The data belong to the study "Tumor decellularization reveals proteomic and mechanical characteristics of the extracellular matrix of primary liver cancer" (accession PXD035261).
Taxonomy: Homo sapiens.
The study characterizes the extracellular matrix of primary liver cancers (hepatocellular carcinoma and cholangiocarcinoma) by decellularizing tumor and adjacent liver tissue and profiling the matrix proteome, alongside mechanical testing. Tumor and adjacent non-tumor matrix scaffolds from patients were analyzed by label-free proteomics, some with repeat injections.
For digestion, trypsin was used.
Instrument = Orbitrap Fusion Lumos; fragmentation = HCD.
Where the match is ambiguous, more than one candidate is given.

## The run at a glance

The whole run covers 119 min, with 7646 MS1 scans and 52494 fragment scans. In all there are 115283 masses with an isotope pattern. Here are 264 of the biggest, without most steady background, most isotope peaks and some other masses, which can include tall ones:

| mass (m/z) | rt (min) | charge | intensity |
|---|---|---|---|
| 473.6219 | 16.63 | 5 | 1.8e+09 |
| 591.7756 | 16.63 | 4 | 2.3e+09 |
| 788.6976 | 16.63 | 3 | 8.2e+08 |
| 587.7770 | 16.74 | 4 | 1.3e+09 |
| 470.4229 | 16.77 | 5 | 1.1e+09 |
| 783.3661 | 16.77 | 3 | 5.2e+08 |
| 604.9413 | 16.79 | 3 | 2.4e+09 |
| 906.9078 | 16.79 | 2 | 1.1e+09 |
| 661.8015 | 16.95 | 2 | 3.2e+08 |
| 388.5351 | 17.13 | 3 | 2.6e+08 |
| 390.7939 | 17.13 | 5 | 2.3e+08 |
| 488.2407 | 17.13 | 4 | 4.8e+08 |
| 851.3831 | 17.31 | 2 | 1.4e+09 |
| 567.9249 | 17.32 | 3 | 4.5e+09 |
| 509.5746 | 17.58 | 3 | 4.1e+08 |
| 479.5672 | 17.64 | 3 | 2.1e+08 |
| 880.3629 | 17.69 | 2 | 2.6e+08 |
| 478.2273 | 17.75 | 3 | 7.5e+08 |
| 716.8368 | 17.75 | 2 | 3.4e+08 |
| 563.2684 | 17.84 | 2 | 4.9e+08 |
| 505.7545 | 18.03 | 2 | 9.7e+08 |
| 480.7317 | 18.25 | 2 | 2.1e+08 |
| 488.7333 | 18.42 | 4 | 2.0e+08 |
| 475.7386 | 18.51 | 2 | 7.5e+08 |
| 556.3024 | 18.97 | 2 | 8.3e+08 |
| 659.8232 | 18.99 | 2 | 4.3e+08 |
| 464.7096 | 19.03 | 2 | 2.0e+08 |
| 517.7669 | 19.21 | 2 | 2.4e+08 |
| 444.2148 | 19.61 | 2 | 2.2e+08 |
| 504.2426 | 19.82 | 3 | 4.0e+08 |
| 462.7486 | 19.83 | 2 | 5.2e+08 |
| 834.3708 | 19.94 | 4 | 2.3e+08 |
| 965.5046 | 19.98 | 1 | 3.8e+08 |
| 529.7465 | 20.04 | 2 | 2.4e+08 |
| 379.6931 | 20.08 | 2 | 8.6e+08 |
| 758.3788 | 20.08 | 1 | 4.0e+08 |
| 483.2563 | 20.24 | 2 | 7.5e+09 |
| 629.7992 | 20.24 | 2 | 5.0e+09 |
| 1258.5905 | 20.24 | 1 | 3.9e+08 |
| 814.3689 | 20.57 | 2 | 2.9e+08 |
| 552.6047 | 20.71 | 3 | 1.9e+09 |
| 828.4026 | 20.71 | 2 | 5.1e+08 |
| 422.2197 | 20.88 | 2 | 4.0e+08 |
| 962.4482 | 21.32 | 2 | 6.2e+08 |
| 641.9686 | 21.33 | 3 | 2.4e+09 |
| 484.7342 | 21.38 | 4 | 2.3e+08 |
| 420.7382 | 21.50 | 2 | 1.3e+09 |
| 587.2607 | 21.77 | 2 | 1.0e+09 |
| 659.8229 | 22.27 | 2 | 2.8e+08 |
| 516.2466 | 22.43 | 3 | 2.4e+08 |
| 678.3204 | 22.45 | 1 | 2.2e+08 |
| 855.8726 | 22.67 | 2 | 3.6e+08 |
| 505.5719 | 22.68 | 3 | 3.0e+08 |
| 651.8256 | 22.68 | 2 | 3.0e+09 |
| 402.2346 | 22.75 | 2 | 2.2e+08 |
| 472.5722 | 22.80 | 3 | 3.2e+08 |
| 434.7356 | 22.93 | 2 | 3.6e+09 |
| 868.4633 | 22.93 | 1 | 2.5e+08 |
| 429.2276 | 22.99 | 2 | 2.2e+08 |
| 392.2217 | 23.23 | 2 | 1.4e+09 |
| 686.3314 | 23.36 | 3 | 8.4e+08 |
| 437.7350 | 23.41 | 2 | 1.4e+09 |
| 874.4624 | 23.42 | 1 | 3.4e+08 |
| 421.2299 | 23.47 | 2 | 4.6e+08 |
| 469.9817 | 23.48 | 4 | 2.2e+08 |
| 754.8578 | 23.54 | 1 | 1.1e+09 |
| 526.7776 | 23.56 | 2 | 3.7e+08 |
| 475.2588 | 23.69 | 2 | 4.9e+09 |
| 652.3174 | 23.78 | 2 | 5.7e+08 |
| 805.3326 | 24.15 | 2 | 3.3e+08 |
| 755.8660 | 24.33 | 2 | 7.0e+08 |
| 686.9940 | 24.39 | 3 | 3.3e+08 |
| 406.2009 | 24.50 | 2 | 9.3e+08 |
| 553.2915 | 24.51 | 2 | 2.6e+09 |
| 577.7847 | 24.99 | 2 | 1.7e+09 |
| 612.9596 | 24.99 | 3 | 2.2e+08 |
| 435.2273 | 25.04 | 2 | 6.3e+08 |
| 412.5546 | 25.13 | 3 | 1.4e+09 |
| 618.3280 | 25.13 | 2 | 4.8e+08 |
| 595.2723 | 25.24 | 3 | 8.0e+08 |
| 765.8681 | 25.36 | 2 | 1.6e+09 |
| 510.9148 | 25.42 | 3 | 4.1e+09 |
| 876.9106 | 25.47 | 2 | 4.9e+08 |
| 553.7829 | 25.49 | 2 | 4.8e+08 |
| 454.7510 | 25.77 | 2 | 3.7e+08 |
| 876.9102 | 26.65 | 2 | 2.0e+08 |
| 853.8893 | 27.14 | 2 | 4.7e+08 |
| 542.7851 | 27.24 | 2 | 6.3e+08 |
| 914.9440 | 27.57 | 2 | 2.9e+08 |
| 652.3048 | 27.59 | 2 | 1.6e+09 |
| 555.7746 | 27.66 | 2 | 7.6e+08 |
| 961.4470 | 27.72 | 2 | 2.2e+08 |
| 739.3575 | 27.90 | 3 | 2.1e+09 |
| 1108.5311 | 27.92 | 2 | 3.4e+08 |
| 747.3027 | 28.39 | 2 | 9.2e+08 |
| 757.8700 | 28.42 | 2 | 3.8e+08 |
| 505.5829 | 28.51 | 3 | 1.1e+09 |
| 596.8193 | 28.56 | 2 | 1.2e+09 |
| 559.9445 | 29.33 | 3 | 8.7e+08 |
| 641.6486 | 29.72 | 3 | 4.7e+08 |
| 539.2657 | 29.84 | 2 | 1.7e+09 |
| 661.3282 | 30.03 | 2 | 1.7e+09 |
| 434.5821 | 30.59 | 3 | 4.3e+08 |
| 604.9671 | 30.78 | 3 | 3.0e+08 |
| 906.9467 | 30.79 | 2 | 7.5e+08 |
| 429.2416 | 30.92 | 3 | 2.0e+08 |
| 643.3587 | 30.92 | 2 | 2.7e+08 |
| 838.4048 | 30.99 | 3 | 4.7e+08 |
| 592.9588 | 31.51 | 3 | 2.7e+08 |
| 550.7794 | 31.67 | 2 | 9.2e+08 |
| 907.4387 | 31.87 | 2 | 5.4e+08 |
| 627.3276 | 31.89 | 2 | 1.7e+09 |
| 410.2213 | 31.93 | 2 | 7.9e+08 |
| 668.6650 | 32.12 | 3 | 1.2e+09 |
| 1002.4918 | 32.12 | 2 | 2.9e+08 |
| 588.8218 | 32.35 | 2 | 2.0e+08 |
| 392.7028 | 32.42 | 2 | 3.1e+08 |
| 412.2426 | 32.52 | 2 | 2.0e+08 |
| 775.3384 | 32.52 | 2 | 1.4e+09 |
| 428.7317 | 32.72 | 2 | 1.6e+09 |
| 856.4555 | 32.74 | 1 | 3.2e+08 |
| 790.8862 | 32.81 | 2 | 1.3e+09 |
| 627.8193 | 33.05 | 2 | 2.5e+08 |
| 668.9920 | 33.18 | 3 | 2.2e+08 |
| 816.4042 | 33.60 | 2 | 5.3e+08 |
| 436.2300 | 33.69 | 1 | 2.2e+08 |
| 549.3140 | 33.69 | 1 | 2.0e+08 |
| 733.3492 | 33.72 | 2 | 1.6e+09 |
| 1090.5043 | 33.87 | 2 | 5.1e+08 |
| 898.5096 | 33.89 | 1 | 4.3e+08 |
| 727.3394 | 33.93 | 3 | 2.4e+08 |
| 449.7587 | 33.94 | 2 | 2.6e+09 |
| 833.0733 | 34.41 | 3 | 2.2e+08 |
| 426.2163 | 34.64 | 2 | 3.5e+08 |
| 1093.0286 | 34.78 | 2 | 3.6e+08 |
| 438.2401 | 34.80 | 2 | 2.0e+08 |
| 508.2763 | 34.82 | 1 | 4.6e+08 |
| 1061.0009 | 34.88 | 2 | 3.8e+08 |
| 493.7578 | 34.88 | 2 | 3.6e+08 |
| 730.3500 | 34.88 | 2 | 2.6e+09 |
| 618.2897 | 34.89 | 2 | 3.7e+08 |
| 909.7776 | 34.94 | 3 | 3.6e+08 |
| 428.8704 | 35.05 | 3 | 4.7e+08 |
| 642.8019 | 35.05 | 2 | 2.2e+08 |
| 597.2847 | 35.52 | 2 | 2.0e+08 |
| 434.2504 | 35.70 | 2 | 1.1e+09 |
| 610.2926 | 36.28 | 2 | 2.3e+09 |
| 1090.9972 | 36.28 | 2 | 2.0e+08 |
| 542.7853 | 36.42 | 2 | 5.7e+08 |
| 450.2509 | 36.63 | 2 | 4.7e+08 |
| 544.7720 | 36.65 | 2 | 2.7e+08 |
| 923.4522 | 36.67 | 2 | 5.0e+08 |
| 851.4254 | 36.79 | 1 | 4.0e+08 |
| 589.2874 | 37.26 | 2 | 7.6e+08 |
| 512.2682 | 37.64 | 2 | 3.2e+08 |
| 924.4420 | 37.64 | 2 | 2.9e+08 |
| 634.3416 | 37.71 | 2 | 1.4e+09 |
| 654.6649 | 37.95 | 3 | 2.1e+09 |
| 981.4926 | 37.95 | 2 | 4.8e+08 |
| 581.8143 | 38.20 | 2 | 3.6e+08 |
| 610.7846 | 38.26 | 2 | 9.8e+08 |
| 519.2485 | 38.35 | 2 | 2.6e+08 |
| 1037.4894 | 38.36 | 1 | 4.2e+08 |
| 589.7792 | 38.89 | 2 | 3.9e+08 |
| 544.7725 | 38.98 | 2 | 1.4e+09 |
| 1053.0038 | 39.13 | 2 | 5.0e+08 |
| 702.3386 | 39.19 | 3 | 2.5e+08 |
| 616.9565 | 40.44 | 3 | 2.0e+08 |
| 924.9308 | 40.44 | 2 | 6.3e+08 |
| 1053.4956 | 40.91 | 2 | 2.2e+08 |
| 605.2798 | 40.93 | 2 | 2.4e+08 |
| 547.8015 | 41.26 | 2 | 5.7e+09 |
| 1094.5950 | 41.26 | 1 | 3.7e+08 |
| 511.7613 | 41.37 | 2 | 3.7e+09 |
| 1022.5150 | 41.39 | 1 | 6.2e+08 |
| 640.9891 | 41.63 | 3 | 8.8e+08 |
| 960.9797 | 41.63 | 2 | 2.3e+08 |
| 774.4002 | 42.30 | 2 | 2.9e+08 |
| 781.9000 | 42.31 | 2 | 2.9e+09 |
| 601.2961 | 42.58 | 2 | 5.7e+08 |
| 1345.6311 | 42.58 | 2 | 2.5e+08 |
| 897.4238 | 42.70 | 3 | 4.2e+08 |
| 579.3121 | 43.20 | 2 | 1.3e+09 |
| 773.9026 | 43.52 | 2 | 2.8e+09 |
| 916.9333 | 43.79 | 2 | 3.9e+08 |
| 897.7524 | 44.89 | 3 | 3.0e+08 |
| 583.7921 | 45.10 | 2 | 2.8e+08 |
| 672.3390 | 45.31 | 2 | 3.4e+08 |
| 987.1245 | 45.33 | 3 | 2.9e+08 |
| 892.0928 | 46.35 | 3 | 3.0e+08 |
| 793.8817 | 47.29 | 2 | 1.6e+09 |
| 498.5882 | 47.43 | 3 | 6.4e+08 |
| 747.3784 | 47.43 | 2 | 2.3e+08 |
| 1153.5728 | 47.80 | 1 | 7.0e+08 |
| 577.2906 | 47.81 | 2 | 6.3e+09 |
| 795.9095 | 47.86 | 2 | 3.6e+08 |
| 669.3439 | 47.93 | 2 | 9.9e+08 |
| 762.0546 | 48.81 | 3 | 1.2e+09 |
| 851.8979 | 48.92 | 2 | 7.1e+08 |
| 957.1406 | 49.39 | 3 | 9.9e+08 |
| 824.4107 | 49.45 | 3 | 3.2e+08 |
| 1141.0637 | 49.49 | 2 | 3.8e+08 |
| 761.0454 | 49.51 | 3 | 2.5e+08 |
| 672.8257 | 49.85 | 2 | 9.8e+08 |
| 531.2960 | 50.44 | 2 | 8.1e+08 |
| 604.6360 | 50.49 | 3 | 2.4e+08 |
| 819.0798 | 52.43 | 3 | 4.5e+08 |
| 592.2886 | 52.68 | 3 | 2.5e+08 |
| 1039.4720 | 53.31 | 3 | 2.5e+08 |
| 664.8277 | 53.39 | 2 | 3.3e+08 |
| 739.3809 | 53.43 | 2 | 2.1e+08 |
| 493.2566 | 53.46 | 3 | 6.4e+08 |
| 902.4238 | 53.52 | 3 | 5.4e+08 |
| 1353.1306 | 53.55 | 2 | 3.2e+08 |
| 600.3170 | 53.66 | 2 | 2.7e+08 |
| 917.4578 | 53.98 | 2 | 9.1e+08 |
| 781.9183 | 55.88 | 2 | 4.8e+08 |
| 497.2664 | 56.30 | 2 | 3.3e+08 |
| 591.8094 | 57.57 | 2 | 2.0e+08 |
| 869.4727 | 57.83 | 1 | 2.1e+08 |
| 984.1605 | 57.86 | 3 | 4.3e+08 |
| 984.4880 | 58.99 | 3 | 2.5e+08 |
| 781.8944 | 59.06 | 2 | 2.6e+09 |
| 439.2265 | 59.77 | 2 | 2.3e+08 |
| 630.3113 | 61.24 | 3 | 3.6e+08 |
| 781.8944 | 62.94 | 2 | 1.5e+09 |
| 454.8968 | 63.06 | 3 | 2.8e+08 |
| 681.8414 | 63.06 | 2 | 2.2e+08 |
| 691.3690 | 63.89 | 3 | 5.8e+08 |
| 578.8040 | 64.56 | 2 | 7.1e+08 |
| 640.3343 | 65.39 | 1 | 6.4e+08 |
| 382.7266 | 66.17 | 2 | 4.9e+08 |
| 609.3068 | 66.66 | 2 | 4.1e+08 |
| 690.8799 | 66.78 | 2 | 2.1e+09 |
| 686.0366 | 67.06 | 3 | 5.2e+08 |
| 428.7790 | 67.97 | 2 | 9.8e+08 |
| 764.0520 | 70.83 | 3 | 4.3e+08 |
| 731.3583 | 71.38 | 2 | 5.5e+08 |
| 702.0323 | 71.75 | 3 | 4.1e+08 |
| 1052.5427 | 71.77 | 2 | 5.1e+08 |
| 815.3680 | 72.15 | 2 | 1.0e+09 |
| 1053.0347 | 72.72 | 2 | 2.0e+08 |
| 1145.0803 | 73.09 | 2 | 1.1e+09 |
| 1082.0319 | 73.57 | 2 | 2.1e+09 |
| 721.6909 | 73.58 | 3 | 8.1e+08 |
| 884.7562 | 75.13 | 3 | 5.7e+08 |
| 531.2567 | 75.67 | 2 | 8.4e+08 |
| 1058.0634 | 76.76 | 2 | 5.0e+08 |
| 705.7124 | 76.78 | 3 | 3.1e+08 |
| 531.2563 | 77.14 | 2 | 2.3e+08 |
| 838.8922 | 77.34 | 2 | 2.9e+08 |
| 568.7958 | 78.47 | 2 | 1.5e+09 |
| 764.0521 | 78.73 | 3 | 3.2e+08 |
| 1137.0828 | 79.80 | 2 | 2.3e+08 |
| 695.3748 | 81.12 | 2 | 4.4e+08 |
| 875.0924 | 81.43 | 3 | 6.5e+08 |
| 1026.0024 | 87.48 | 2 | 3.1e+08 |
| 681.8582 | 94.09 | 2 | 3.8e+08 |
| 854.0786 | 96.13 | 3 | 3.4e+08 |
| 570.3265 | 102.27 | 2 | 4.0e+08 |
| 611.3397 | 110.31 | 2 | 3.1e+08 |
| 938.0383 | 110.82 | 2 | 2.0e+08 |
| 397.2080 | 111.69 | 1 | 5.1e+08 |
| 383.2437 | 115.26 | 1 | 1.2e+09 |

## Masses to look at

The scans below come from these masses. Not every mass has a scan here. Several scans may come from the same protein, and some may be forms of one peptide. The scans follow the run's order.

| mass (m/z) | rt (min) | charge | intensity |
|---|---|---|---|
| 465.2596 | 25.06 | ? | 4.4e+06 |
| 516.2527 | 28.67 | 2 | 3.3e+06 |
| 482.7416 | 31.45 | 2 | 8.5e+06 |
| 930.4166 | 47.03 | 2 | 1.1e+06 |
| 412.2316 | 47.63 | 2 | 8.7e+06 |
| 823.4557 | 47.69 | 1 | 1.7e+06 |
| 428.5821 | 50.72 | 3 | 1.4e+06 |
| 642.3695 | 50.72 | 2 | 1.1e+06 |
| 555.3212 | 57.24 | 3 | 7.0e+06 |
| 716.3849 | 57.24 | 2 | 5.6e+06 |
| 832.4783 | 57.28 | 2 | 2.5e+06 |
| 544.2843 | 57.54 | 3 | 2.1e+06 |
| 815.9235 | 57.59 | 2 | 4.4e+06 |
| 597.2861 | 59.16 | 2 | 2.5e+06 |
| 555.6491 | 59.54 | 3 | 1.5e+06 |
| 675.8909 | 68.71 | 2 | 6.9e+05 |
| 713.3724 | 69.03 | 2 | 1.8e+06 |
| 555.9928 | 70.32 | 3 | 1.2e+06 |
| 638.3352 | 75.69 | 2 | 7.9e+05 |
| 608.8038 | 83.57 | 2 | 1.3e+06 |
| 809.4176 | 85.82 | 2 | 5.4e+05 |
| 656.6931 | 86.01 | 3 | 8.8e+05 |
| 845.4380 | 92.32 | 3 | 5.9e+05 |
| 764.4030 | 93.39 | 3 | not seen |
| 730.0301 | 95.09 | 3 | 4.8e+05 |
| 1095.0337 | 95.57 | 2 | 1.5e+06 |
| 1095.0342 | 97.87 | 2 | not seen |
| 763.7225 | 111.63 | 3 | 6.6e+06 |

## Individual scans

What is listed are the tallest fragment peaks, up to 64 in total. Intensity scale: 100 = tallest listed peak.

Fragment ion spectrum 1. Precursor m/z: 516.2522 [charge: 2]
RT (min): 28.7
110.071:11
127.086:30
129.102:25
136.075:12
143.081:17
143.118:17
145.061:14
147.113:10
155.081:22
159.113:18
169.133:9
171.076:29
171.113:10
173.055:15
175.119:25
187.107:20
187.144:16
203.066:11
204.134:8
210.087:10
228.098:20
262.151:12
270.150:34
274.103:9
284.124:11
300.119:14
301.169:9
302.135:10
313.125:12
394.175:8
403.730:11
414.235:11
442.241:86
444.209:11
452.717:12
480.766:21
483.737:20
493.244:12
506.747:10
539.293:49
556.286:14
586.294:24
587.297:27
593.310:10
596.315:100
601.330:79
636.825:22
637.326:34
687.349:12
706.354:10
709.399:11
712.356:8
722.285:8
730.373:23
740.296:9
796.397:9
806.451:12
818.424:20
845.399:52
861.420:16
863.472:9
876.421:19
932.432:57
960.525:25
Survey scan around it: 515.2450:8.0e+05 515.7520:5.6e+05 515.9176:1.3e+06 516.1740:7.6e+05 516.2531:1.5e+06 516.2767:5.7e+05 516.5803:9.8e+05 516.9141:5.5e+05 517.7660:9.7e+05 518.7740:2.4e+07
Labelled peaks: [(601.33, "y5"), (932.43, "y8"), (845.40, "y7"), (175.12, "y1"), (730.37, "y6"), (187.11, "b2"), (159.11, "a2"), (262.15, "y2"), (284.12, "b3-H2O"), (302.14, "b3"), (301.17, "y5 2+"), (712.36, "y6-H2O")]
Candidate: VSDQ[+0.9840]PLESR
Chance of being right: 99%
Protein: Peroxisomal bifunctional enzyme (EHHADH, Q08426)

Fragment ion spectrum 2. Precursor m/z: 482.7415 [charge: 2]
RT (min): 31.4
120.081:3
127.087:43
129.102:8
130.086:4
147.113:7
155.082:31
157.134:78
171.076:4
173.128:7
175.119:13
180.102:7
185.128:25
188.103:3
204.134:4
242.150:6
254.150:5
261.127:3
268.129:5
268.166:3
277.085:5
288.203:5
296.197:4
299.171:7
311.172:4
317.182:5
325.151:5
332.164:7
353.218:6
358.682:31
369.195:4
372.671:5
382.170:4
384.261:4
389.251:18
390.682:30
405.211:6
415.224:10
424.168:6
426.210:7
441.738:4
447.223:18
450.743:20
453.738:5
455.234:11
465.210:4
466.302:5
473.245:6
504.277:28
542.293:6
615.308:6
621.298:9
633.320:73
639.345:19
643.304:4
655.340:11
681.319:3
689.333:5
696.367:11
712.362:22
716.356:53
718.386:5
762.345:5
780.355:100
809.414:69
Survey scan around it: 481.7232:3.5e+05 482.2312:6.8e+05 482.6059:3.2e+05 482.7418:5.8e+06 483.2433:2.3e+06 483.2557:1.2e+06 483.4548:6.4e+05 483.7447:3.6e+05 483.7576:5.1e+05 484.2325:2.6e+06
Labelled peaks: [(780.36, "y6"), (157.13, "a2"), (633.32, "y5"), (716.36, "y6-CH4SO"), (358.68, "y6-CH4SO 2+"), (390.68, "y6 2+"), (504.28, "y4"), (185.13, "b2"), (450.74, "prec-CH4SO 2+"), (389.25, "y3"), (447.22, "y7 2+"), (175.12, "y1"), (415.22, "y7-CH4SO 2+"), (332.16, "b3"), (615.31, "y5-H2O"), (288.20, "y2"), (762.35, "y6-H2O"), (277.09, "internal-M[+15.9949]E"), (382.17, "y6-NH3 2+"), (268.17, "b3-CH4SO"), (261.13, "internal-LM[+15.9949]")]
Candidate: ALM[+15.9949]EDTLR
Chance of being right: 99%
Protein: Hyaluronidase-3 (HYAL3, O43820)

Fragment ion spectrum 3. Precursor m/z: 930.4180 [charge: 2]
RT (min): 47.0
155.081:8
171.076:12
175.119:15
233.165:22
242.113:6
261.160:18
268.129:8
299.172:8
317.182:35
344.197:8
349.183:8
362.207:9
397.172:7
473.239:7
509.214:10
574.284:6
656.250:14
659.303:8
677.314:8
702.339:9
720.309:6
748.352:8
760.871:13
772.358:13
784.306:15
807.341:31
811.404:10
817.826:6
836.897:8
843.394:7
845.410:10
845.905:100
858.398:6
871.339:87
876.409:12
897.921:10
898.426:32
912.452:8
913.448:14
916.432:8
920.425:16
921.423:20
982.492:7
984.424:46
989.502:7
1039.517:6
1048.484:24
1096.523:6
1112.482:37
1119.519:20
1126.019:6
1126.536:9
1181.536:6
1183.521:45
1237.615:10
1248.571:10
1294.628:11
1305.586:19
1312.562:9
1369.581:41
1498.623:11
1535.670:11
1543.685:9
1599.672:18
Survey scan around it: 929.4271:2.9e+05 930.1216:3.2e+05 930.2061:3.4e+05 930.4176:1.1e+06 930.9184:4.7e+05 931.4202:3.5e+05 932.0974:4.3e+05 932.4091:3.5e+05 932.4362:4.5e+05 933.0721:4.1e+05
Labelled peaks: [(871.34, "y7"), (984.42, "y8"), (1183.52, "y10"), (1369.58, "y12"), (1112.48, "y9"), (807.34, "y7-CH4SO"), (1048.48, "y9-CH4SO"), (233.17, "a2"), (1119.52, "y10-CH4SO"), (1305.59, "y12-CH4SO"), (1599.67, "y14"), (261.16, "b2"), (920.43, "y8-CH4SO"), (784.31, "y6"), (175.12, "y1"), (656.25, "y5"), (876.41, "b8"), (1498.62, "y13"), (1535.67, "y14-CH4SO"), (1248.57, "y11-CH4SO"), (509.21, "y4"), (1312.56, "y11"), (362.21, "b3"), (349.18, "y3"), (344.20, "b3-H2O"), (677.31, "b6"), (748.35, "b7"), (659.30, "b6-H2O"), (473.24, "b4-H2O"), (989.50, "b9"), (858.40, "b8-H2O"), (720.31, "y6-CH4SO")]
Candidate: IFTEGEAQISQM[+15.9949]C[+57.0215]SSR
Chance of being right: 99%
Protein: Chordin-like protein 1 (CHRDL1, Q9BU40)

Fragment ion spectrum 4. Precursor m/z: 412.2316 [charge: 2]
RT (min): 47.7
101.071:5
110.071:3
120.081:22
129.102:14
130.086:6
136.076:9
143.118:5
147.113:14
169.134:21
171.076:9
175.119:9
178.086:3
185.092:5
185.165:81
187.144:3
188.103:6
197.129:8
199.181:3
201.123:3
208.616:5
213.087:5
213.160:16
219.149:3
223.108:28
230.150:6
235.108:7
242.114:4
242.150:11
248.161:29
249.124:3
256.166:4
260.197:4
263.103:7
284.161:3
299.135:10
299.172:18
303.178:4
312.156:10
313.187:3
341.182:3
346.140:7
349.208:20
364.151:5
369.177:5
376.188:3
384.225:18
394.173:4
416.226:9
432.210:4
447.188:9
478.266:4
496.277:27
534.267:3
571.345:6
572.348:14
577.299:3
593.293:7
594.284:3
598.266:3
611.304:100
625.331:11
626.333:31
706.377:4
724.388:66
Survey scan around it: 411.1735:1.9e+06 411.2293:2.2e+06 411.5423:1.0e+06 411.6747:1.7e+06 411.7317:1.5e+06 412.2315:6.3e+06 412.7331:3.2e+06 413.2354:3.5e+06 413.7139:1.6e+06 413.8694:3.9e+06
Labelled peaks: [(611.30, "y5"), (185.17, "a2"), (724.39, "y6"), (248.16, "y2"), (496.28, "y4"), (120.08, "F immonium"), (349.21, "y3"), (213.16, "b2"), (129.10, "y1-H2O"), (147.11, "y1"), (593.29, "y5-H2O"), (235.11, "internal-N[+0.9840]F-CO"), (263.10, "internal-N[+0.9840]F"), (346.14, "internal-N[+0.9840]FT-H2O"), (130.09, "y1-NH3"), (230.15, "y2-H2O"), (364.15, "internal-N[+0.9840]FT"), (478.27, "y4-H2O"), (706.38, "y6-H2O"), (376.19, "internal-LN[+0.9840]F"), (249.12, "internal-FT")]
Candidate: VLN[+0.9840]FTTK
Chance of being right: 99%
Protein: Complement component C6 (C6, P13671)

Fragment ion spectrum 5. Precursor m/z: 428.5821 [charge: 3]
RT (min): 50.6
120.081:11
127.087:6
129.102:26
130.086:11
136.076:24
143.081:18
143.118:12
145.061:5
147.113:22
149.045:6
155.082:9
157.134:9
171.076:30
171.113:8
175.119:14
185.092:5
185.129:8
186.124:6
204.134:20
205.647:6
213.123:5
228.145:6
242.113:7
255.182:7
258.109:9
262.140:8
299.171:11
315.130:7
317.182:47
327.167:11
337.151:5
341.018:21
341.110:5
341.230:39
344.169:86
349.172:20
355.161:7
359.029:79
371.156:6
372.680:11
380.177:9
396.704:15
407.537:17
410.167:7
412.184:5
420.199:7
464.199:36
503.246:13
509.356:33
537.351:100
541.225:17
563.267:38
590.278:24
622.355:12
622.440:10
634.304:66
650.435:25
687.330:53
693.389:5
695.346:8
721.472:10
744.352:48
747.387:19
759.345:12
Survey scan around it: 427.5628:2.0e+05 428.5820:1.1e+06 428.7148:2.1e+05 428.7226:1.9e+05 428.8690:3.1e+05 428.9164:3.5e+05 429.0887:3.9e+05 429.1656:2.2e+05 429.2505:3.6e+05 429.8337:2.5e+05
Labelled peaks: [(537.35, "b5"), (634.30, "y6"), (341.23, "b3"), (563.27, "y5"), (464.20, "y4"), (509.36, "a5"), (129.10, "y1-H2O"), (650.44, "b6"), (147.11, "y1"), (349.17, "y3"), (747.39, "y7"), (130.09, "y1-NH3"), (721.47, "b7"), (622.44, "a6"), (262.14, "y2"), (228.15, "b2")]
Candidate: ARIPVIAVDSDK
Chance of being right: 99%
Protein: Peroxisomal bifunctional enzyme (EHHADH, Q08426)

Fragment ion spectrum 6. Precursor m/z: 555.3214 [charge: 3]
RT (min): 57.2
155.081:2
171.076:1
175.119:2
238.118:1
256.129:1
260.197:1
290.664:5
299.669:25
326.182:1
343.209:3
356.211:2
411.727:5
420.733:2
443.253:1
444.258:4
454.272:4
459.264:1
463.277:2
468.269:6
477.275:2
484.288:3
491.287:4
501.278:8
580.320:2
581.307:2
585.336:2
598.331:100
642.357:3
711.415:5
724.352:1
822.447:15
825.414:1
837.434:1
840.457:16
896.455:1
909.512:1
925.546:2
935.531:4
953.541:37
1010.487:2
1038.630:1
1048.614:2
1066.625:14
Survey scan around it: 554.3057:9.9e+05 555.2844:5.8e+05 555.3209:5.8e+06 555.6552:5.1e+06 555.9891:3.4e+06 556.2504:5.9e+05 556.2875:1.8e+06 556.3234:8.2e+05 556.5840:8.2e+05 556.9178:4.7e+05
Labelled peaks: [(598.33, "y6"), (953.54, "b10"), (299.67, "y6 2+"), (840.46, "b9"), (822.45, "b9-H2O"), (1066.63, "b11"), (501.28, "y5"), (468.27, "b10-H2O 2+"), (711.42, "y7"), (411.73, "b9-H2O 2+"), (290.66, "y6-H2O 2+"), (935.53, "b10-H2O"), (454.27, "y9-H2O 2+"), (444.26, "y4"), (343.21, "y3"), (642.36, "b7"), (484.29, "b5"), (580.32, "y6-H2O"), (925.55, "y9"), (356.21, "y7 2+"), (1048.61, "b11-H2O"), (420.73, "b9 2+"), (175.12, "y1"), (585.34, "b6"), (581.31, "y6-NH3"), (477.28, "b10 2+"), (155.08, "internal-GP"), (463.28, "y9 2+"), (256.13, "internal-TGP"), (1038.63, "a11"), (326.18, "y3-NH3"), (238.12, "internal-TGP-H2O")]
Candidate: KGQGLTGPTLLPGTPAR
Chance of being right: 99%
Protein: Peroxisomal bifunctional enzyme (EHHADH, Q08426)

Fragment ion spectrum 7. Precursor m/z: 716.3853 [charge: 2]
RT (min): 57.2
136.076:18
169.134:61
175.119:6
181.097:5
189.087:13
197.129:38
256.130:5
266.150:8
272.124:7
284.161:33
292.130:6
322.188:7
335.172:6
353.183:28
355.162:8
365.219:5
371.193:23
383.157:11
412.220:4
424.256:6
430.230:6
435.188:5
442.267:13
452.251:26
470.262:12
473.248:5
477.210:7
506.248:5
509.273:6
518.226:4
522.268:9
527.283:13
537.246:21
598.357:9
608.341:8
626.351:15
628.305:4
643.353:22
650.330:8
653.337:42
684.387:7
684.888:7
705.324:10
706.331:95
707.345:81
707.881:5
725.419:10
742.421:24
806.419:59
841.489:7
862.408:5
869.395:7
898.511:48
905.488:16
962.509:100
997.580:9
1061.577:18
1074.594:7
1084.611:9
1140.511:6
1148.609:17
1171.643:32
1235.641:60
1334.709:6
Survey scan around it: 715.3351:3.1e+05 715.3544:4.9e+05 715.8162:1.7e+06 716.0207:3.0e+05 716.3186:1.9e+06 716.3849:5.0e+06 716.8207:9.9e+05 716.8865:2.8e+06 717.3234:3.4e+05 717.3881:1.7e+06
Labelled peaks: [(962.51, "y10"), (707.35, "y7"), (169.13, "a2"), (1235.64, "y13"), (806.42, "y8"), (898.51, "y10-CH4SO"), (197.13, "b2"), (284.16, "b3"), (1171.64, "y13-CH4SO"), (353.18, "b4-H2O"), (452.25, "b5-H2O"), (742.42, "y8-CH4SO"), (371.19, "b4"), (643.35, "y7-CH4SO"), (537.25, "y5"), (1061.58, "y11"), (1148.61, "y12"), (905.49, "y9"), (626.35, "b7"), (442.27, "a5"), (527.28, "b6"), (470.26, "b5"), (725.42, "b8"), (1084.61, "y12-CH4SO"), (598.36, "a7"), (997.58, "y11-CH4SO"), (650.33, "y6"), (266.15, "b3-H2O"), (608.34, "b7-H2O"), (684.39, "prec-CH4SO 2+"), (684.89, "prec-CH4SO 2+ isotope"), (841.49, "y9-CH4SO"), (509.27, "b6-H2O"), (175.12, "y1"), (1334.71, "y14"), (473.25, "y10-NH3 2+")]
Candidate: PVSSVGVVGLGTM[+15.9949]GR
Chance of being right: 99%
Protein: Peroxisomal bifunctional enzyme (EHHADH, Q08426)

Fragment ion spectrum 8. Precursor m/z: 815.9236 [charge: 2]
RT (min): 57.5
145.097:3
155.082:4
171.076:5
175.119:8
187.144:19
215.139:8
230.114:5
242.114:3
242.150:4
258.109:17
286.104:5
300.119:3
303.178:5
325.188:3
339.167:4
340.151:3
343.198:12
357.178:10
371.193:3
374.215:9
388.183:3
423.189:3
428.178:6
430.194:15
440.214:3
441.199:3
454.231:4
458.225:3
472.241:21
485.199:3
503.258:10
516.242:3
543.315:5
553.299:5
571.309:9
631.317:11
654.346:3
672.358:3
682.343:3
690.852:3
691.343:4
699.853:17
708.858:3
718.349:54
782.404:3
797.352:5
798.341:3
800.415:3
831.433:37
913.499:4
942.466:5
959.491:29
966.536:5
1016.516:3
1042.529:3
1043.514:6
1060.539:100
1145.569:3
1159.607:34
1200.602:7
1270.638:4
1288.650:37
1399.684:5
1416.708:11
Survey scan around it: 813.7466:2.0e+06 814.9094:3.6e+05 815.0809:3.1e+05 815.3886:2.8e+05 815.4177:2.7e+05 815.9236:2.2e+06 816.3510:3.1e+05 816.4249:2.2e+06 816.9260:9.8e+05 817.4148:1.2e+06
Labelled peaks: [(1060.54, "y9"), (718.35, "y6"), (831.43, "y7"), (1288.65, "y11"), (1159.61, "y10"), (959.49, "y8"), (472.24, "b4"), (187.14, "a2"), (699.85, "y12-H2O 2+"), (258.11, "internal-QE"), (343.20, "b3"), (1416.71, "y12"), (631.32, "y5"), (357.18, "internal-QEV"), (503.26, "y4"), (374.22, "y3"), (571.31, "b5"), (175.12, "y1"), (215.14, "b2"), (1043.51, "y9-NH3"), (1399.68, "y12-NH3"), (942.47, "y8-NH3"), (303.18, "y2"), (230.11, "internal-TQ"), (553.30, "b5-H2O"), (543.32, "a5"), (242.15, "internal-LQ"), (454.23, "b4-H2O"), (913.50, "b8"), (339.17, "internal-QEV-H2O"), (1270.64, "y11-H2O"), (708.86, "y12 2+"), (672.36, "b6"), (1042.53, "y9-H2O"), (654.35, "b6-H2O"), (800.42, "b7"), (458.23, "internal-QEVT"), (782.40, "b7-H2O"), (371.19, "internal-LQE"), (325.19, "b3-H2O")]
Candidate: TLQEVTQLSQEAQR
Chance of being right: 99%
Protein: Trifunctional enzyme subunit alpha, mitochondrial (HADHA, P40939)

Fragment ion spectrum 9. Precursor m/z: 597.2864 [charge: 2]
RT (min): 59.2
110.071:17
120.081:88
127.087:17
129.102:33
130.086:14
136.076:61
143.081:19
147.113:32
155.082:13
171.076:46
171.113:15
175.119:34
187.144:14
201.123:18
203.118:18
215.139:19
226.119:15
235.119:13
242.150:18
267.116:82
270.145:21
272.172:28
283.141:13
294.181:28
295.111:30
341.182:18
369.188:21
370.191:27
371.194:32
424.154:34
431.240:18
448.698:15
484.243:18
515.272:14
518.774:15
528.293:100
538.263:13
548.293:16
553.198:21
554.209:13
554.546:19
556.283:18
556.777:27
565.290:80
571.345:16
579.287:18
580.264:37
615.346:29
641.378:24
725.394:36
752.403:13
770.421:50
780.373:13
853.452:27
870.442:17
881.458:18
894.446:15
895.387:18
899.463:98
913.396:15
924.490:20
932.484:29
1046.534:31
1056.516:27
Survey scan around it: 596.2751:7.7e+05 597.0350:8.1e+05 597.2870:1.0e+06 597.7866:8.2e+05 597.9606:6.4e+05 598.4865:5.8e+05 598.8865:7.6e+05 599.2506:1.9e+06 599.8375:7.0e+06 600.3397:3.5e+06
Labelled peaks: [(528.29, "y4"), (899.46, "y7"), (120.08, "F immonium"), (267.12, "a2"), (565.29, "prec-CH4SO 2+"), (770.42, "y6"), (424.15, "b3"), (129.10, "y1-H2O"), (147.11, "y1"), (1046.53, "y8"), (295.11, "b2"), (294.18, "y2"), (641.38, "y5"), (553.20, "b4"), (881.46, "y7-H2O"), (431.24, "y3"), (110.07, "H immonium"), (130.09, "y1-NH3"), (752.40, "y6-H2O")]
Candidate: M[+15.9949]FEELPHFK
Chance of being right: 99%
Protein: Chordin-like protein 1 (CHRDL1, Q9BU40)

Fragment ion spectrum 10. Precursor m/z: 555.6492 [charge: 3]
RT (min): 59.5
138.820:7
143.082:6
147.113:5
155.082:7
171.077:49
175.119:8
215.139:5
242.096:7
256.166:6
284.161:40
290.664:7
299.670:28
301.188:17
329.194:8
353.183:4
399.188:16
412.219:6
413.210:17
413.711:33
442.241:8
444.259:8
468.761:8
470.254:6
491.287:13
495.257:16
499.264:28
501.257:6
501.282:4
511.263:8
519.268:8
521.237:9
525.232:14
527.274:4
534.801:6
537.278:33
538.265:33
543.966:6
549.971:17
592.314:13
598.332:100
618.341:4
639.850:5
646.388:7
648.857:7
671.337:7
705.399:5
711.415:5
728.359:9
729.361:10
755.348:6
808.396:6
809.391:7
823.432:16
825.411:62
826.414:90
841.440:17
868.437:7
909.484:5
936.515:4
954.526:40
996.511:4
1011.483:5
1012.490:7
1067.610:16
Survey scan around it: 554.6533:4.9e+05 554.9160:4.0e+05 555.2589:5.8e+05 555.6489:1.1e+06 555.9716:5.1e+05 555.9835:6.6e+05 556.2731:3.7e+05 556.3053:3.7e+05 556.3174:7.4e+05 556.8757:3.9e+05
Relative to scan 6, the neutral mass is about 0.98 Da heavier. Shared peaks include that scan's y1, y4, y5, y6, y6 2+ and y7. Moved by the same mass: scan 6's b9 to 841.44, b10 to 954.53, b11 to 1067.61.
Labelled peaks: [(598.33, "y6"), (954.53, "b10"), (299.67, "y6 2+"), (549.97, "prec-NH3 3+"), (841.44, "b9"), (823.43, "b9-H2O"), (1067.61, "b11"), (444.26, "y4"), (175.12, "y1"), (468.76, "b10-H2O 2+"), (290.66, "y6-H2O 2+"), (412.22, "b9-H2O 2+"), (711.42, "y7"), (501.28, "y5"), (353.18, "internal-PGTP"), (936.52, "b10-H2O")]
Candidate: KGQ[+0.9840]GLTGPTLLPGTPAR
Chance of being right: 80%
Protein: Peroxisomal bifunctional enzyme (EHHADH, Q08426), if the peptide is right

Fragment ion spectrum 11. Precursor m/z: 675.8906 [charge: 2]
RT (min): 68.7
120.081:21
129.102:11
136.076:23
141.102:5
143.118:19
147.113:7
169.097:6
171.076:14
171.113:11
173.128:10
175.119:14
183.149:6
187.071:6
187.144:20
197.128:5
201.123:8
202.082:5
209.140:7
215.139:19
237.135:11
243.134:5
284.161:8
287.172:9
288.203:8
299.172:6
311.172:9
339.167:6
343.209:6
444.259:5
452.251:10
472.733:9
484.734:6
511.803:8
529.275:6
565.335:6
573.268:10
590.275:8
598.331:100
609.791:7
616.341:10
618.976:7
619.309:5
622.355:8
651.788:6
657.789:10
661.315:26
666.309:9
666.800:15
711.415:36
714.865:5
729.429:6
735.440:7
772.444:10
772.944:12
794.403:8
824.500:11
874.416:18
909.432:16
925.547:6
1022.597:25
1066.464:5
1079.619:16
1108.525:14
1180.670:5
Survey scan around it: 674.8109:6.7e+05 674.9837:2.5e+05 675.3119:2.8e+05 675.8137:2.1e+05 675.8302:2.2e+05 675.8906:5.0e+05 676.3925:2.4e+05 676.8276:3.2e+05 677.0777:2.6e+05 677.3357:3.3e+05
Against scan 6, the neutral mass is about 313.18 Da lighter. The peaks in common include scan 6's y1, y3, y4, y6, y7 and y9. Moved by the same mass: scan 6's b5 to 171.11 (b2 here).
Labelled peaks: [(598.33, "y6"), (711.42, "y7"), (1022.60, "y10"), (143.12, "a2"), (1079.62, "y11"), (175.12, "y1"), (171.11, "b2"), (824.50, "y8"), (311.17, "b4-H2O"), (511.80, "y10 2+"), (622.36, "b7-H2O"), (735.44, "b8-H2O"), (343.21, "y3"), (925.55, "y9"), (444.26, "y4"), (1180.67, "y12")]
Candidate: GLTGPTLLPGTPAR
Chance of being right: 99%
Protein: Peroxisomal bifunctional enzyme (EHHADH, Q08426)

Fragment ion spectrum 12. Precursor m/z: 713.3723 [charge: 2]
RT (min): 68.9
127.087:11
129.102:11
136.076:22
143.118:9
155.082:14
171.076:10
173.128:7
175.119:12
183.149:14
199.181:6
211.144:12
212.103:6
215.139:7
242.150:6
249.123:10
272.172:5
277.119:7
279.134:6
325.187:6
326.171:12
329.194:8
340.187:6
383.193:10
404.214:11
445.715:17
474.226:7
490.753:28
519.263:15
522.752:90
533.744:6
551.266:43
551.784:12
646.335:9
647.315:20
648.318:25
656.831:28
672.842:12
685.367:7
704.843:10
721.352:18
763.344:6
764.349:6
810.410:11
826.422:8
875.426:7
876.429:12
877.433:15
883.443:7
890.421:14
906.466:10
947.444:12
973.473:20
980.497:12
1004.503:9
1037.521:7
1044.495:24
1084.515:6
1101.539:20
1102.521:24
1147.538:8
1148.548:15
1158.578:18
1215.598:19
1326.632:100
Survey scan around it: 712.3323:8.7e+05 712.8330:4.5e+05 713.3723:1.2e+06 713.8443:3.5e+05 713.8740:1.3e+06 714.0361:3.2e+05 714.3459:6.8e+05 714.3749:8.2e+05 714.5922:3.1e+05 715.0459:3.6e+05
Labelled peaks: [(656.83, "y11 2+"), (648.32, "y11-NH3 2+"), (1102.52, "y9"), (136.08, "Y immonium"), (973.47, "y8"), (1215.60, "y10"), (183.15, "a2"), (211.14, "b2"), (175.12, "y1"), (810.41, "y7"), (1084.52, "y9-H2O"), (340.19, "internal-PLE")]
Candidate: LPLEYNSALYSR
Chance of being right: 99%
Protein: Complement component C6 (C6, P13671)

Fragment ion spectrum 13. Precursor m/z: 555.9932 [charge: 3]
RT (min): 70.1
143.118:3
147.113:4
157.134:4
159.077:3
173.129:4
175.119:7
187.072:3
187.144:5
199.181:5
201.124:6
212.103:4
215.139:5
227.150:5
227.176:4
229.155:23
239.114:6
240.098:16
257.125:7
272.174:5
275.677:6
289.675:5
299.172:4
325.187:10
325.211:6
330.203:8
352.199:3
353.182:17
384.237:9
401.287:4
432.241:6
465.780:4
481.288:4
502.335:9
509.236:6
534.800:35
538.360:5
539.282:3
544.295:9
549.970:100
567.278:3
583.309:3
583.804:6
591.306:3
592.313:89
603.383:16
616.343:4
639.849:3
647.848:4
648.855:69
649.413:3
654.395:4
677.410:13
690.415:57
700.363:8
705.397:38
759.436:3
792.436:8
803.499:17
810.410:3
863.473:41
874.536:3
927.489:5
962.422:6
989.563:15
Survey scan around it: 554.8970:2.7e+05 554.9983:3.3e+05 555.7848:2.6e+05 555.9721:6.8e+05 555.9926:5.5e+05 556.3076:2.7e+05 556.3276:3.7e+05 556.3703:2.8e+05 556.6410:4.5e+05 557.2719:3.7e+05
Labelled peaks: [(690.42, "y6"), (863.47, "b8"), (803.50, "y7"), (603.38, "y5"), (989.56, "y9"), (677.41, "b6"), (384.24, "b3"), (502.34, "y4"), (792.44, "b7"), (330.20, "b6-H2O 2+"), (175.12, "y1"), (432.24, "b8 2+"), (289.68, "b5 2+"), (481.29, "b4"), (401.29, "y3"), (649.41, "a6"), (874.54, "y8"), (583.31, "internal-PVN[+0.9840]AIS")]
Candidate: LRNPPVN[+0.9840]AISTTLLR
Chance of being right: 99%
Protein: Peroxisomal bifunctional enzyme (EHHADH, Q08426)

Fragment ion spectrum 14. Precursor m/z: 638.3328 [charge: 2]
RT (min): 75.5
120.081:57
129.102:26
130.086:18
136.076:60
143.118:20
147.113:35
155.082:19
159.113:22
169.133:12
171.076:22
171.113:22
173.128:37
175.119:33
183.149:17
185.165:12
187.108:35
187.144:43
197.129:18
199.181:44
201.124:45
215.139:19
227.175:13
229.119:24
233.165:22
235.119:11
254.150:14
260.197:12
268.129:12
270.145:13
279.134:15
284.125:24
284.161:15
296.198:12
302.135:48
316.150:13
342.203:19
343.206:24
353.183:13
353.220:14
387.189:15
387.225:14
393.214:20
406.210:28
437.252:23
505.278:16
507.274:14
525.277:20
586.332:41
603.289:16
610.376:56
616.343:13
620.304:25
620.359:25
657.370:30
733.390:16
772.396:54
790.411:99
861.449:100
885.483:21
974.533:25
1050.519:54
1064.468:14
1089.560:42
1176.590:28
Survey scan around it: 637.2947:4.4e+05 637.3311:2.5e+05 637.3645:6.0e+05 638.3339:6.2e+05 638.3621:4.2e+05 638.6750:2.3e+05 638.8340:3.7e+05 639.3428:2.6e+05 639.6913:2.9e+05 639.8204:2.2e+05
Labelled peaks: [(861.45, "y8"), (790.41, "y7"), (772.40, "y7-H2O"), (302.14, "b3"), (1089.56, "y10"), (187.11, "b2"), (147.11, "y1"), (1176.59, "y11"), (406.21, "y3"), (129.10, "y1-H2O"), (974.53, "y9"), (620.30, "y5"), (284.13, "b3-H2O"), (159.11, "a2"), (130.09, "y1-NH3"), (505.28, "y4"), (733.39, "y6"), (387.19, "internal-SDLA"), (316.15, "internal-SDL")]
Candidate: VSDLAGLDVGW[+15.9949]K
Chance of being right: 75%
Protein: Peroxisomal bifunctional enzyme (EHHADH, Q08426), if the peptide is right

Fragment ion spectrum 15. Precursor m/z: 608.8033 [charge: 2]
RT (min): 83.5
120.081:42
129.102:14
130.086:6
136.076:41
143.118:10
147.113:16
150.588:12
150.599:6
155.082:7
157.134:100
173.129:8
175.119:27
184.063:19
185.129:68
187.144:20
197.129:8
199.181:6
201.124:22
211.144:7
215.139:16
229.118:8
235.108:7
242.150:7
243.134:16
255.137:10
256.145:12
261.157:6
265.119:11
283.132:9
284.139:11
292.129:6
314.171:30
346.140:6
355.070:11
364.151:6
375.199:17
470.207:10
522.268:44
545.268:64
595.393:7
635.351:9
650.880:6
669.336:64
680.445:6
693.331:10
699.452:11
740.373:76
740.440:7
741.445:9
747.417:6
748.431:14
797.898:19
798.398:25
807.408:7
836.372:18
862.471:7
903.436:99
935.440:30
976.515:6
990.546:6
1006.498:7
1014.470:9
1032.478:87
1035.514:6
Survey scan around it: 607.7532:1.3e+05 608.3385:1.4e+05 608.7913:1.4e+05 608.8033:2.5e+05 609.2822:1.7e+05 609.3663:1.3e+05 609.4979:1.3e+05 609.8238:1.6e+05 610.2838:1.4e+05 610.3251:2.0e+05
Labelled peaks: [(157.13, "a2"), (903.44, "y7"), (1032.48, "y8"), (740.37, "y6"), (185.13, "b2"), (669.34, "y5"), (522.27, "y4"), (120.08, "F immonium"), (136.08, "Y immonium"), (314.17, "b3"), (175.12, "y1"), (375.20, "y3"), (215.14, "internal-LQ[+0.9840]-CO"), (243.13, "internal-LQ[+0.9840]"), (1014.47, "y8-H2O"), (235.11, "internal-YA"), (364.15, "internal-Q[+0.9840]YA")]
Candidate: ALQ[+0.9840]YAFFAER
Chance of being right: 99%
Protein: Peroxisomal bifunctional enzyme (EHHADH, Q08426)

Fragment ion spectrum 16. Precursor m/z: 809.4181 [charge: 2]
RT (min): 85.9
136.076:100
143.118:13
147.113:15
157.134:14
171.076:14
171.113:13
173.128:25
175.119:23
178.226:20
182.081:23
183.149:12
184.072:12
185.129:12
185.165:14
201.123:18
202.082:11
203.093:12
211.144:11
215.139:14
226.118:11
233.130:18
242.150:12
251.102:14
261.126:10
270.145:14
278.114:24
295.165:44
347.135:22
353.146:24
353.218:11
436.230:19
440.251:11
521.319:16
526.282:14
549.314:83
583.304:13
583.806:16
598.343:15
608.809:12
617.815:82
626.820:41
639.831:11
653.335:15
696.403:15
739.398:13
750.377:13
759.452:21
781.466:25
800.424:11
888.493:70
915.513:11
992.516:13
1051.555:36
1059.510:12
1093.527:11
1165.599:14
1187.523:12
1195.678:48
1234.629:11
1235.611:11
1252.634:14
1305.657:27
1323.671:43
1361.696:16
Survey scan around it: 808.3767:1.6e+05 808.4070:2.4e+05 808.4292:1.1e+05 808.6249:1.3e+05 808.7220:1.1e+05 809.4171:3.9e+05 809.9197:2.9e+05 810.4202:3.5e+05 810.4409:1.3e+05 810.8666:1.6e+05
Labelled peaks: [(136.08, "Y immonium"), (549.31, "b5"), (617.82, "b11-H2O 2+"), (888.49, "b8"), (295.17, "y2"), (1323.67, "b12"), (626.82, "b11 2+"), (1051.56, "b9"), (1305.66, "b12-H2O"), (278.11, "internal-YN"), (182.08, "y1"), (759.45, "b7"), (436.23, "b4"), (521.32, "a5"), (583.81, "b10 2+ isotope"), (653.34, "b12-H2O 2+"), (1165.60, "b10"), (157.13, "a2"), (1252.63, "b11"), (526.28, "b9 2+"), (583.30, "b10 2+"), (185.13, "b2"), (183.15, "internal-LP-CO"), (184.07, "internal-NS-H2O"), (1234.63, "b11-H2O"), (1235.61, "b11-NH3"), (202.08, "internal-NS"), (211.14, "internal-LP")]
Candidate: ALNHLPLEYNSALY
Chance of being right: 99%
Protein: Complement component C6 (C6, P13671)

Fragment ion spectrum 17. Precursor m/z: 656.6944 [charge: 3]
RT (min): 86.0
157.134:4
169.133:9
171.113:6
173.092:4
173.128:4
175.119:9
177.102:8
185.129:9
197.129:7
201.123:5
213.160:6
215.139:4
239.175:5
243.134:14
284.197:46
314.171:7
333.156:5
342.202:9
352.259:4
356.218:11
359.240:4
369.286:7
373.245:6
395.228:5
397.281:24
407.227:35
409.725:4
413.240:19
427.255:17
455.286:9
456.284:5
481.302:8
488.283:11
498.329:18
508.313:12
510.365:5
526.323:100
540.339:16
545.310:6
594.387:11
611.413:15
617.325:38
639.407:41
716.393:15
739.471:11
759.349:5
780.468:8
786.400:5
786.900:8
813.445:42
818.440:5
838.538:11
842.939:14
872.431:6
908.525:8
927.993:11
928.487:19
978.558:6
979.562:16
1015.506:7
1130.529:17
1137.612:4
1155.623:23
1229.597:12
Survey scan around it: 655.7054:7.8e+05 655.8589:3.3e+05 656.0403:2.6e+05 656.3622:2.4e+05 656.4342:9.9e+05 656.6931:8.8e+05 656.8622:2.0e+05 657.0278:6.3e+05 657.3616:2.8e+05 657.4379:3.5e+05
Labelled peaks: [(284.20, "b3"), (813.45, "y7"), (617.33, "y5"), (407.23, "y7 2+"), (397.28, "b4"), (1155.62, "b11"), (928.49, "y17 2+ isotope"), (1130.53, "y10"), (716.39, "y6"), (842.94, "y15 2+"), (1229.60, "y11"), (927.99, "y17 2+"), (488.28, "y4"), (739.47, "b7"), (838.54, "b8"), (342.20, "internal-ILD"), (175.12, "y1"), (185.13, "internal-AI"), (169.13, "internal-PV-CO"), (786.90, "y14 2+ isotope"), (314.17, "internal-VVN[+0.9840]"), (1015.51, "y9"), (197.13, "internal-PV"), (369.29, "a4"), (171.11, "b2"), (456.28, "internal-LDKV"), (786.40, "y14 2+"), (359.24, "y3"), (1137.61, "b11-H2O"), (157.13, "internal-AI-CO")]
Candidate: LGILDKVVN[+0.9840]SDPVEEAIR
Chance of being right: 99%
Protein: Peroxisomal bifunctional enzyme (EHHADH, Q08426)

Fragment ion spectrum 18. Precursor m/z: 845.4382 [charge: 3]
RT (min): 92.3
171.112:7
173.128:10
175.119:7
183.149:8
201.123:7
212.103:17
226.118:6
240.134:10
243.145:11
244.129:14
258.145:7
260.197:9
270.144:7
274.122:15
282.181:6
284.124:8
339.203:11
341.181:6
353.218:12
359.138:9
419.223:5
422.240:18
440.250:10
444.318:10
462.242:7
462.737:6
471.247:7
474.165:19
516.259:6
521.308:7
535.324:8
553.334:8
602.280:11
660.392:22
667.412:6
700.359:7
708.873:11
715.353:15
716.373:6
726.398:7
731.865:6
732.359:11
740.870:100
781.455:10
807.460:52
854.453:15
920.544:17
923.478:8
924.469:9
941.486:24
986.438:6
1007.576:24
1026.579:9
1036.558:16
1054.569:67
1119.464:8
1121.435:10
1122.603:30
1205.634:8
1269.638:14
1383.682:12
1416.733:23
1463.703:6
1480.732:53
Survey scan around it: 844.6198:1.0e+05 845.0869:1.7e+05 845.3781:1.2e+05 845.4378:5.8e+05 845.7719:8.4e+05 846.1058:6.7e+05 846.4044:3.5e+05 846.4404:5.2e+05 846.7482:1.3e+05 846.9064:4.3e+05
Labelled peaks: [(740.87, "y13 2+"), (1054.57, "b9"), (1480.73, "y13"), (807.46, "y7"), (1122.60, "y10"), (941.49, "b8"), (1007.58, "y9"), (1416.73, "y13-CH4SO"), (660.39, "y6"), (474.17, "internal-PNM[+15.9949]D"), (920.54, "y8"), (212.10, "internal-PN"), (1036.56, "b9-H2O"), (854.45, "b7"), (274.12, "b2"), (1269.64, "y11"), (1383.68, "y12"), (339.20, "internal-PIQ"), (708.87, "y13-CH4SO 2+"), (732.36, "y13-NH3 2+"), (243.15, "internal-NK"), (444.32, "y4"), (173.13, "internal-SL-CO"), (1026.58, "a9"), (260.20, "y2"), (359.14, "internal-PNM[+15.9949]"), (923.48, "b8-H2O"), (1205.63, "y11-CH4SO"), (726.40, "b6"), (462.24, "b8-H2O 2+"), (471.25, "b8 2+"), (201.12, "internal-SL"), (516.26, "b4"), (1463.70, "y13-NH3"), (462.74, "b8-NH3 2+"), (731.87, "y13-H2O 2+")]
Candidate: LC[+57.0215]NKPIQSLPNM[+15.9949]DSIFSEALLK
Chance of being right: 99%
Protein: Peroxisomal bifunctional enzyme (EHHADH, Q08426)

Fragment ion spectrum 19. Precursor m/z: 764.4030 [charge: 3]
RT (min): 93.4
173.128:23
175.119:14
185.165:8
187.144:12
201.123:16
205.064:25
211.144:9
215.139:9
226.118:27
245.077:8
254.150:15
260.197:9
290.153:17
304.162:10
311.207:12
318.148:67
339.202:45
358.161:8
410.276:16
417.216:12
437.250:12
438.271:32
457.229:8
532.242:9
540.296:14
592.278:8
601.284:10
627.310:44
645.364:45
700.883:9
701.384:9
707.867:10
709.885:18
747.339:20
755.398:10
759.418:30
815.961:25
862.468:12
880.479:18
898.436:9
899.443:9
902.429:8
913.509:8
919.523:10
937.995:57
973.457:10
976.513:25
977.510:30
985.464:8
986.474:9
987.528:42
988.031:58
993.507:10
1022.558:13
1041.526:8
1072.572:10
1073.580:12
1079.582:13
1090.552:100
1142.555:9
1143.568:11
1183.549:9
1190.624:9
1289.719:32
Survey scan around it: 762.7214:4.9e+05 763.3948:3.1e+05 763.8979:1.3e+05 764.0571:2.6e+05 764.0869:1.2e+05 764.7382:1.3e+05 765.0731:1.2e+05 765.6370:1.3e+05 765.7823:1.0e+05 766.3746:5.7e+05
Labelled peaks: [(318.15, "b3"), (988.03, "y18 2+ isotope"), (938.00, "y17 2+"), (645.36, "y12 2+"), (627.31, "y5"), (987.53, "y18 2+"), (1289.72, "y12"), (759.42, "y14 2+"), (205.06, "b2"), (815.96, "y15 2+"), (709.89, "y13 2+"), (880.48, "y16 2+"), (290.15, "a3"), (254.15, "b3-CH4SO"), (175.12, "y1"), (540.30, "y10 2+"), (1079.58, "y10"), (1022.56, "y9"), (417.22, "b4"), (304.16, "y2"), (755.40, "y6"), (211.14, "internal-PL"), (532.24, "b5"), (701.38, "y13-H2O 2+ isotope"), (700.88, "y13-H2O 2+"), (245.08, "internal-DQ[+0.9840]"), (358.16, "internal-DQ[+0.9840]L"), (457.23, "internal-LVDQ[+0.9840]")]
Candidate: M[+15.9949]GLVDQ[+0.9840]LVEPLGPGLKPPEER
Chance of being right: 99%
Protein: Trifunctional enzyme subunit alpha, mitochondrial (HADHA, P40939)

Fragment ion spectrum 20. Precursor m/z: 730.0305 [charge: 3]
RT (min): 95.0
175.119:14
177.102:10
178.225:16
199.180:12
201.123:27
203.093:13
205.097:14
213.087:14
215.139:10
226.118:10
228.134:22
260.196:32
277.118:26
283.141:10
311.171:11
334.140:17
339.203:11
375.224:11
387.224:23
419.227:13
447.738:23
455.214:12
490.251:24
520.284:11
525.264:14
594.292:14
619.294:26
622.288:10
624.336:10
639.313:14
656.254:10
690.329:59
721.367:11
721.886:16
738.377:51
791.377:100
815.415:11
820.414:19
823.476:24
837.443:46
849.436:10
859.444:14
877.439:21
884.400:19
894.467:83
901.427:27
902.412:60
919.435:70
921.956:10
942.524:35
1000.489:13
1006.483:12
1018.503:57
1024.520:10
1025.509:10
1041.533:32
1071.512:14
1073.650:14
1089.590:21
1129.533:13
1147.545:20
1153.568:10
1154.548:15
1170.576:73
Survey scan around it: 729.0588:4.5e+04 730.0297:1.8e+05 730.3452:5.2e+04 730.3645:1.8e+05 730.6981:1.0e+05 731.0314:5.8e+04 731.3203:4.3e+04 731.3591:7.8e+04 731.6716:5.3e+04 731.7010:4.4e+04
Labelled peaks: [(791.38, "y7"), (894.47, "b9"), (1170.58, "b11"), (919.44, "y8"), (902.41, "y8-NH3"), (690.33, "y6"), (1018.50, "y9"), (738.38, "b7"), (837.44, "b8"), (260.20, "y2"), (1041.53, "b10"), (901.43, "y8-H2O"), (619.29, "y5"), (277.12, "internal-FE"), (490.25, "y4"), (228.13, "internal-NL"), (877.44, "b9-NH3"), (1147.55, "y10"), (820.41, "b8-NH3"), (334.14, "internal-GFE"), (525.26, "internal-PANLE"), (639.31, "internal-PANLEN"), (205.10, "internal-GF"), (1000.49, "y9-H2O"), (1129.53, "y10-H2O"), (375.22, "y3"), (624.34, "b6"), (283.14, "internal-PAN"), (177.10, "internal-GF-CO")]
Candidate: VPANLENVGFEVQTAEDDLK
Chance of being right: 95%
Protein: Complement component C6 (C6, P13671)

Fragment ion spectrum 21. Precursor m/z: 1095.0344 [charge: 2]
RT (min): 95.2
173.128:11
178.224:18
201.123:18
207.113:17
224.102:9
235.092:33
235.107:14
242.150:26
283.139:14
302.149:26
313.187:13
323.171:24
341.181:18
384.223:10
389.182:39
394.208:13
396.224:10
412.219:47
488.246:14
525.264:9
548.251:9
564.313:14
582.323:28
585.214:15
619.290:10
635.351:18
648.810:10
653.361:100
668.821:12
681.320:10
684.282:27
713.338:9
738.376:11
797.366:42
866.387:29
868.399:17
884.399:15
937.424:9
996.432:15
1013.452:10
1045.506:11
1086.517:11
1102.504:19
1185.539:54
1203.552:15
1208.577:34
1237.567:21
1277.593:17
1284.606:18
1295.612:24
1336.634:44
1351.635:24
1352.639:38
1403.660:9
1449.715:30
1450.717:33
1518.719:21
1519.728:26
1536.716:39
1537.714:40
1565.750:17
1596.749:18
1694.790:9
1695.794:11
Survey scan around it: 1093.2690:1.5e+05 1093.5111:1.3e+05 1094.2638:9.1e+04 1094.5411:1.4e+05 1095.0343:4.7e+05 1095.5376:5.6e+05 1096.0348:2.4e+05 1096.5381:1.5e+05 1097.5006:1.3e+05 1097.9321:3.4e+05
Labelled peaks: nothing assigned
Candidate: none found

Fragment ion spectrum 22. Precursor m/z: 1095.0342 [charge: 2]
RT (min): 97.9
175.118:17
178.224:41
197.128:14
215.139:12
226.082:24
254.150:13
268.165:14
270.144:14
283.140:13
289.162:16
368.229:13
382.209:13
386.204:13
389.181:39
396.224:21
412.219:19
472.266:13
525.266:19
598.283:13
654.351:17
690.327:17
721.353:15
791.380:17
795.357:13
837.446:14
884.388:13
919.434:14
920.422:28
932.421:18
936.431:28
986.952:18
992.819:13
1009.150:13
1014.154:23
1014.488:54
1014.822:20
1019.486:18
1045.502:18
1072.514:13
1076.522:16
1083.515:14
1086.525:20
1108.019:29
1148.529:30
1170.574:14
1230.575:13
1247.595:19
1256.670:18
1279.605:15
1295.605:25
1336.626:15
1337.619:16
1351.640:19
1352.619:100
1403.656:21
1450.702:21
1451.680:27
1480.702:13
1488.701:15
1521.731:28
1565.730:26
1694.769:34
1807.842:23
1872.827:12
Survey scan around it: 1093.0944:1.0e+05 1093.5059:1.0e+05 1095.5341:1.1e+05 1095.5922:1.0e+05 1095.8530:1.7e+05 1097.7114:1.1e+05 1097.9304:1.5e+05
Against scan 20, this peptide measures about 0.98 Da heavier. Shared peaks include scan 20's b8, b11, y6 and y7. Shifted by that mass: that scan's y8 to 920.42, y9 to 1019.49, y10 to 1148.53.
Labelled peaks: [(1352.62, "y12"), (1694.77, "y15"), (1148.53, "y10"), (920.42, "y8"), (1451.68, "y13"), (1565.73, "y14"), (1295.61, "y11"), (1807.84, "y16"), (396.22, "internal-PANL"), (1086.53, "prec-NH3 2+"), (525.27, "internal-PANLE"), (1045.50, "y19 2+"), (1019.49, "y9"), (690.33, "y6"), (791.38, "y7"), (721.35, "b7-NH3"), (837.45, "b8"), (1170.57, "b11"), (268.17, "b3"), (197.13, "b2"), (382.21, "b4"), (283.14, "internal-PAN")]
Candidate: VPANLENVGFEVQ[+0.9840]TAEDDLK
Chance of being right: 95%
Protein: Complement component C6 (C6, P13671)

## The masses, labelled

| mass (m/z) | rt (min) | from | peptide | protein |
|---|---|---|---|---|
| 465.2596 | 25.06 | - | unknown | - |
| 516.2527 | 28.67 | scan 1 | VSDQ[+0.9840]PLESR | EHHADH |
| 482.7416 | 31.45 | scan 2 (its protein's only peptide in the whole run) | ALM[+15.9949]EDTLR | HYAL3 (rests on one peptide) |
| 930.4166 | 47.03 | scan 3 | IFTEGEAQISQM[+15.9949]C[+57.0215]SSR | CHRDL1 |
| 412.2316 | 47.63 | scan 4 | VLN[+0.9840]FTTK | C6 |
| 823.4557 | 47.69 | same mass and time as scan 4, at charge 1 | VLN[+0.9840]FTTK | C6 |
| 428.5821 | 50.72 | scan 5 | ARIPVIAVDSDK | EHHADH |
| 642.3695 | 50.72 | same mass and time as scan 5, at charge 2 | ARIPVIAVDSDK | EHHADH |
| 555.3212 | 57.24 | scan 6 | KGQGLTGPTLLPGTPAR | EHHADH |
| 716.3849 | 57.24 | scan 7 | PVSSVGVVGLGTM[+15.9949]GR | EHHADH |
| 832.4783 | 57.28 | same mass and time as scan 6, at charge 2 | KGQGLTGPTLLPGTPAR | EHHADH |
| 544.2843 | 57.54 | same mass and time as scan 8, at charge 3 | TLQEVTQLSQEAQR | HADHA |
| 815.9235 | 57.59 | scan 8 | TLQEVTQLSQEAQR | HADHA |
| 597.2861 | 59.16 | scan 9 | M[+15.9949]FEELPHFK | CHRDL1 |
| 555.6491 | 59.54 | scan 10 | KGQ[+0.9840]GLTGPTLLPGTPAR (uncertain) | EHHADH, if the peptide is right |
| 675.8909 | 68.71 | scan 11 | GLTGPTLLPGTPAR | EHHADH |
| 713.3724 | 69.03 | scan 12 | LPLEYNSALYSR | C6 |
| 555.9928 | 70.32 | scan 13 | LRNPPVN[+0.9840]AISTTLLR | EHHADH |
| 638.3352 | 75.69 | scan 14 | VSDLAGLDVGW[+15.9949]K (uncertain) | EHHADH, if the peptide is right |
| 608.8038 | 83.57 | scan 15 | ALQ[+0.9840]YAFFAER | EHHADH |
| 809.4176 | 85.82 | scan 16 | ALNHLPLEYNSALY | C6 |
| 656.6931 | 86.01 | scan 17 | LGILDKVVN[+0.9840]SDPVEEAIR | EHHADH |
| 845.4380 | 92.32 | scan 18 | LC[+57.0215]NKPIQSLPNM[+15.9949]DSIFSEALLK | EHHADH |
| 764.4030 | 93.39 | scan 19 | M[+15.9949]GLVDQ[+0.9840]LVEPLGPGLKPPEER | HADHA |
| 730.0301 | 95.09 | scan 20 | VPANLENVGFEVQTAEDDLK | C6 |
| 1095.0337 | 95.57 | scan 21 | unknown | - |
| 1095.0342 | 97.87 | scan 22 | VPANLENVGFEVQ[+0.9840]TAEDDLK | C6 |
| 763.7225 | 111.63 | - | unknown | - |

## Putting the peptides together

- Scans 1, 5, 6, 7, 11, 13, 15, 17 and 18: 9 peptides of Peroxisomal bifunctional enzyme (EHHADH, Q08426). These scans cover residues 16-30, 166-183, 188-196, 198-219, 267-276, 296-310, 319-330 and 535-551 of its 723 residues. Scans 10 and 14 may belong here too.
- Scans 3 and 9: 2 peptides of Chordin-like protein 1 (CHRDL1, Q9BU40). These scans cover residues 398-406 and 418-433 of its 456 residues.
- Scans 4, 12, 16, 20 and 22: 4 peptides of Complement component C6 (C6, P13671). These scans cover residues 232-251, 322-328 and 341-356 of its 934 residues.
- Scans 8 and 19: 2 peptides of Trifunctional enzyme subunit alpha, mitochondrial (HADHA, P40939). These scans cover residues 112-125 and 215-235 of its 763 residues.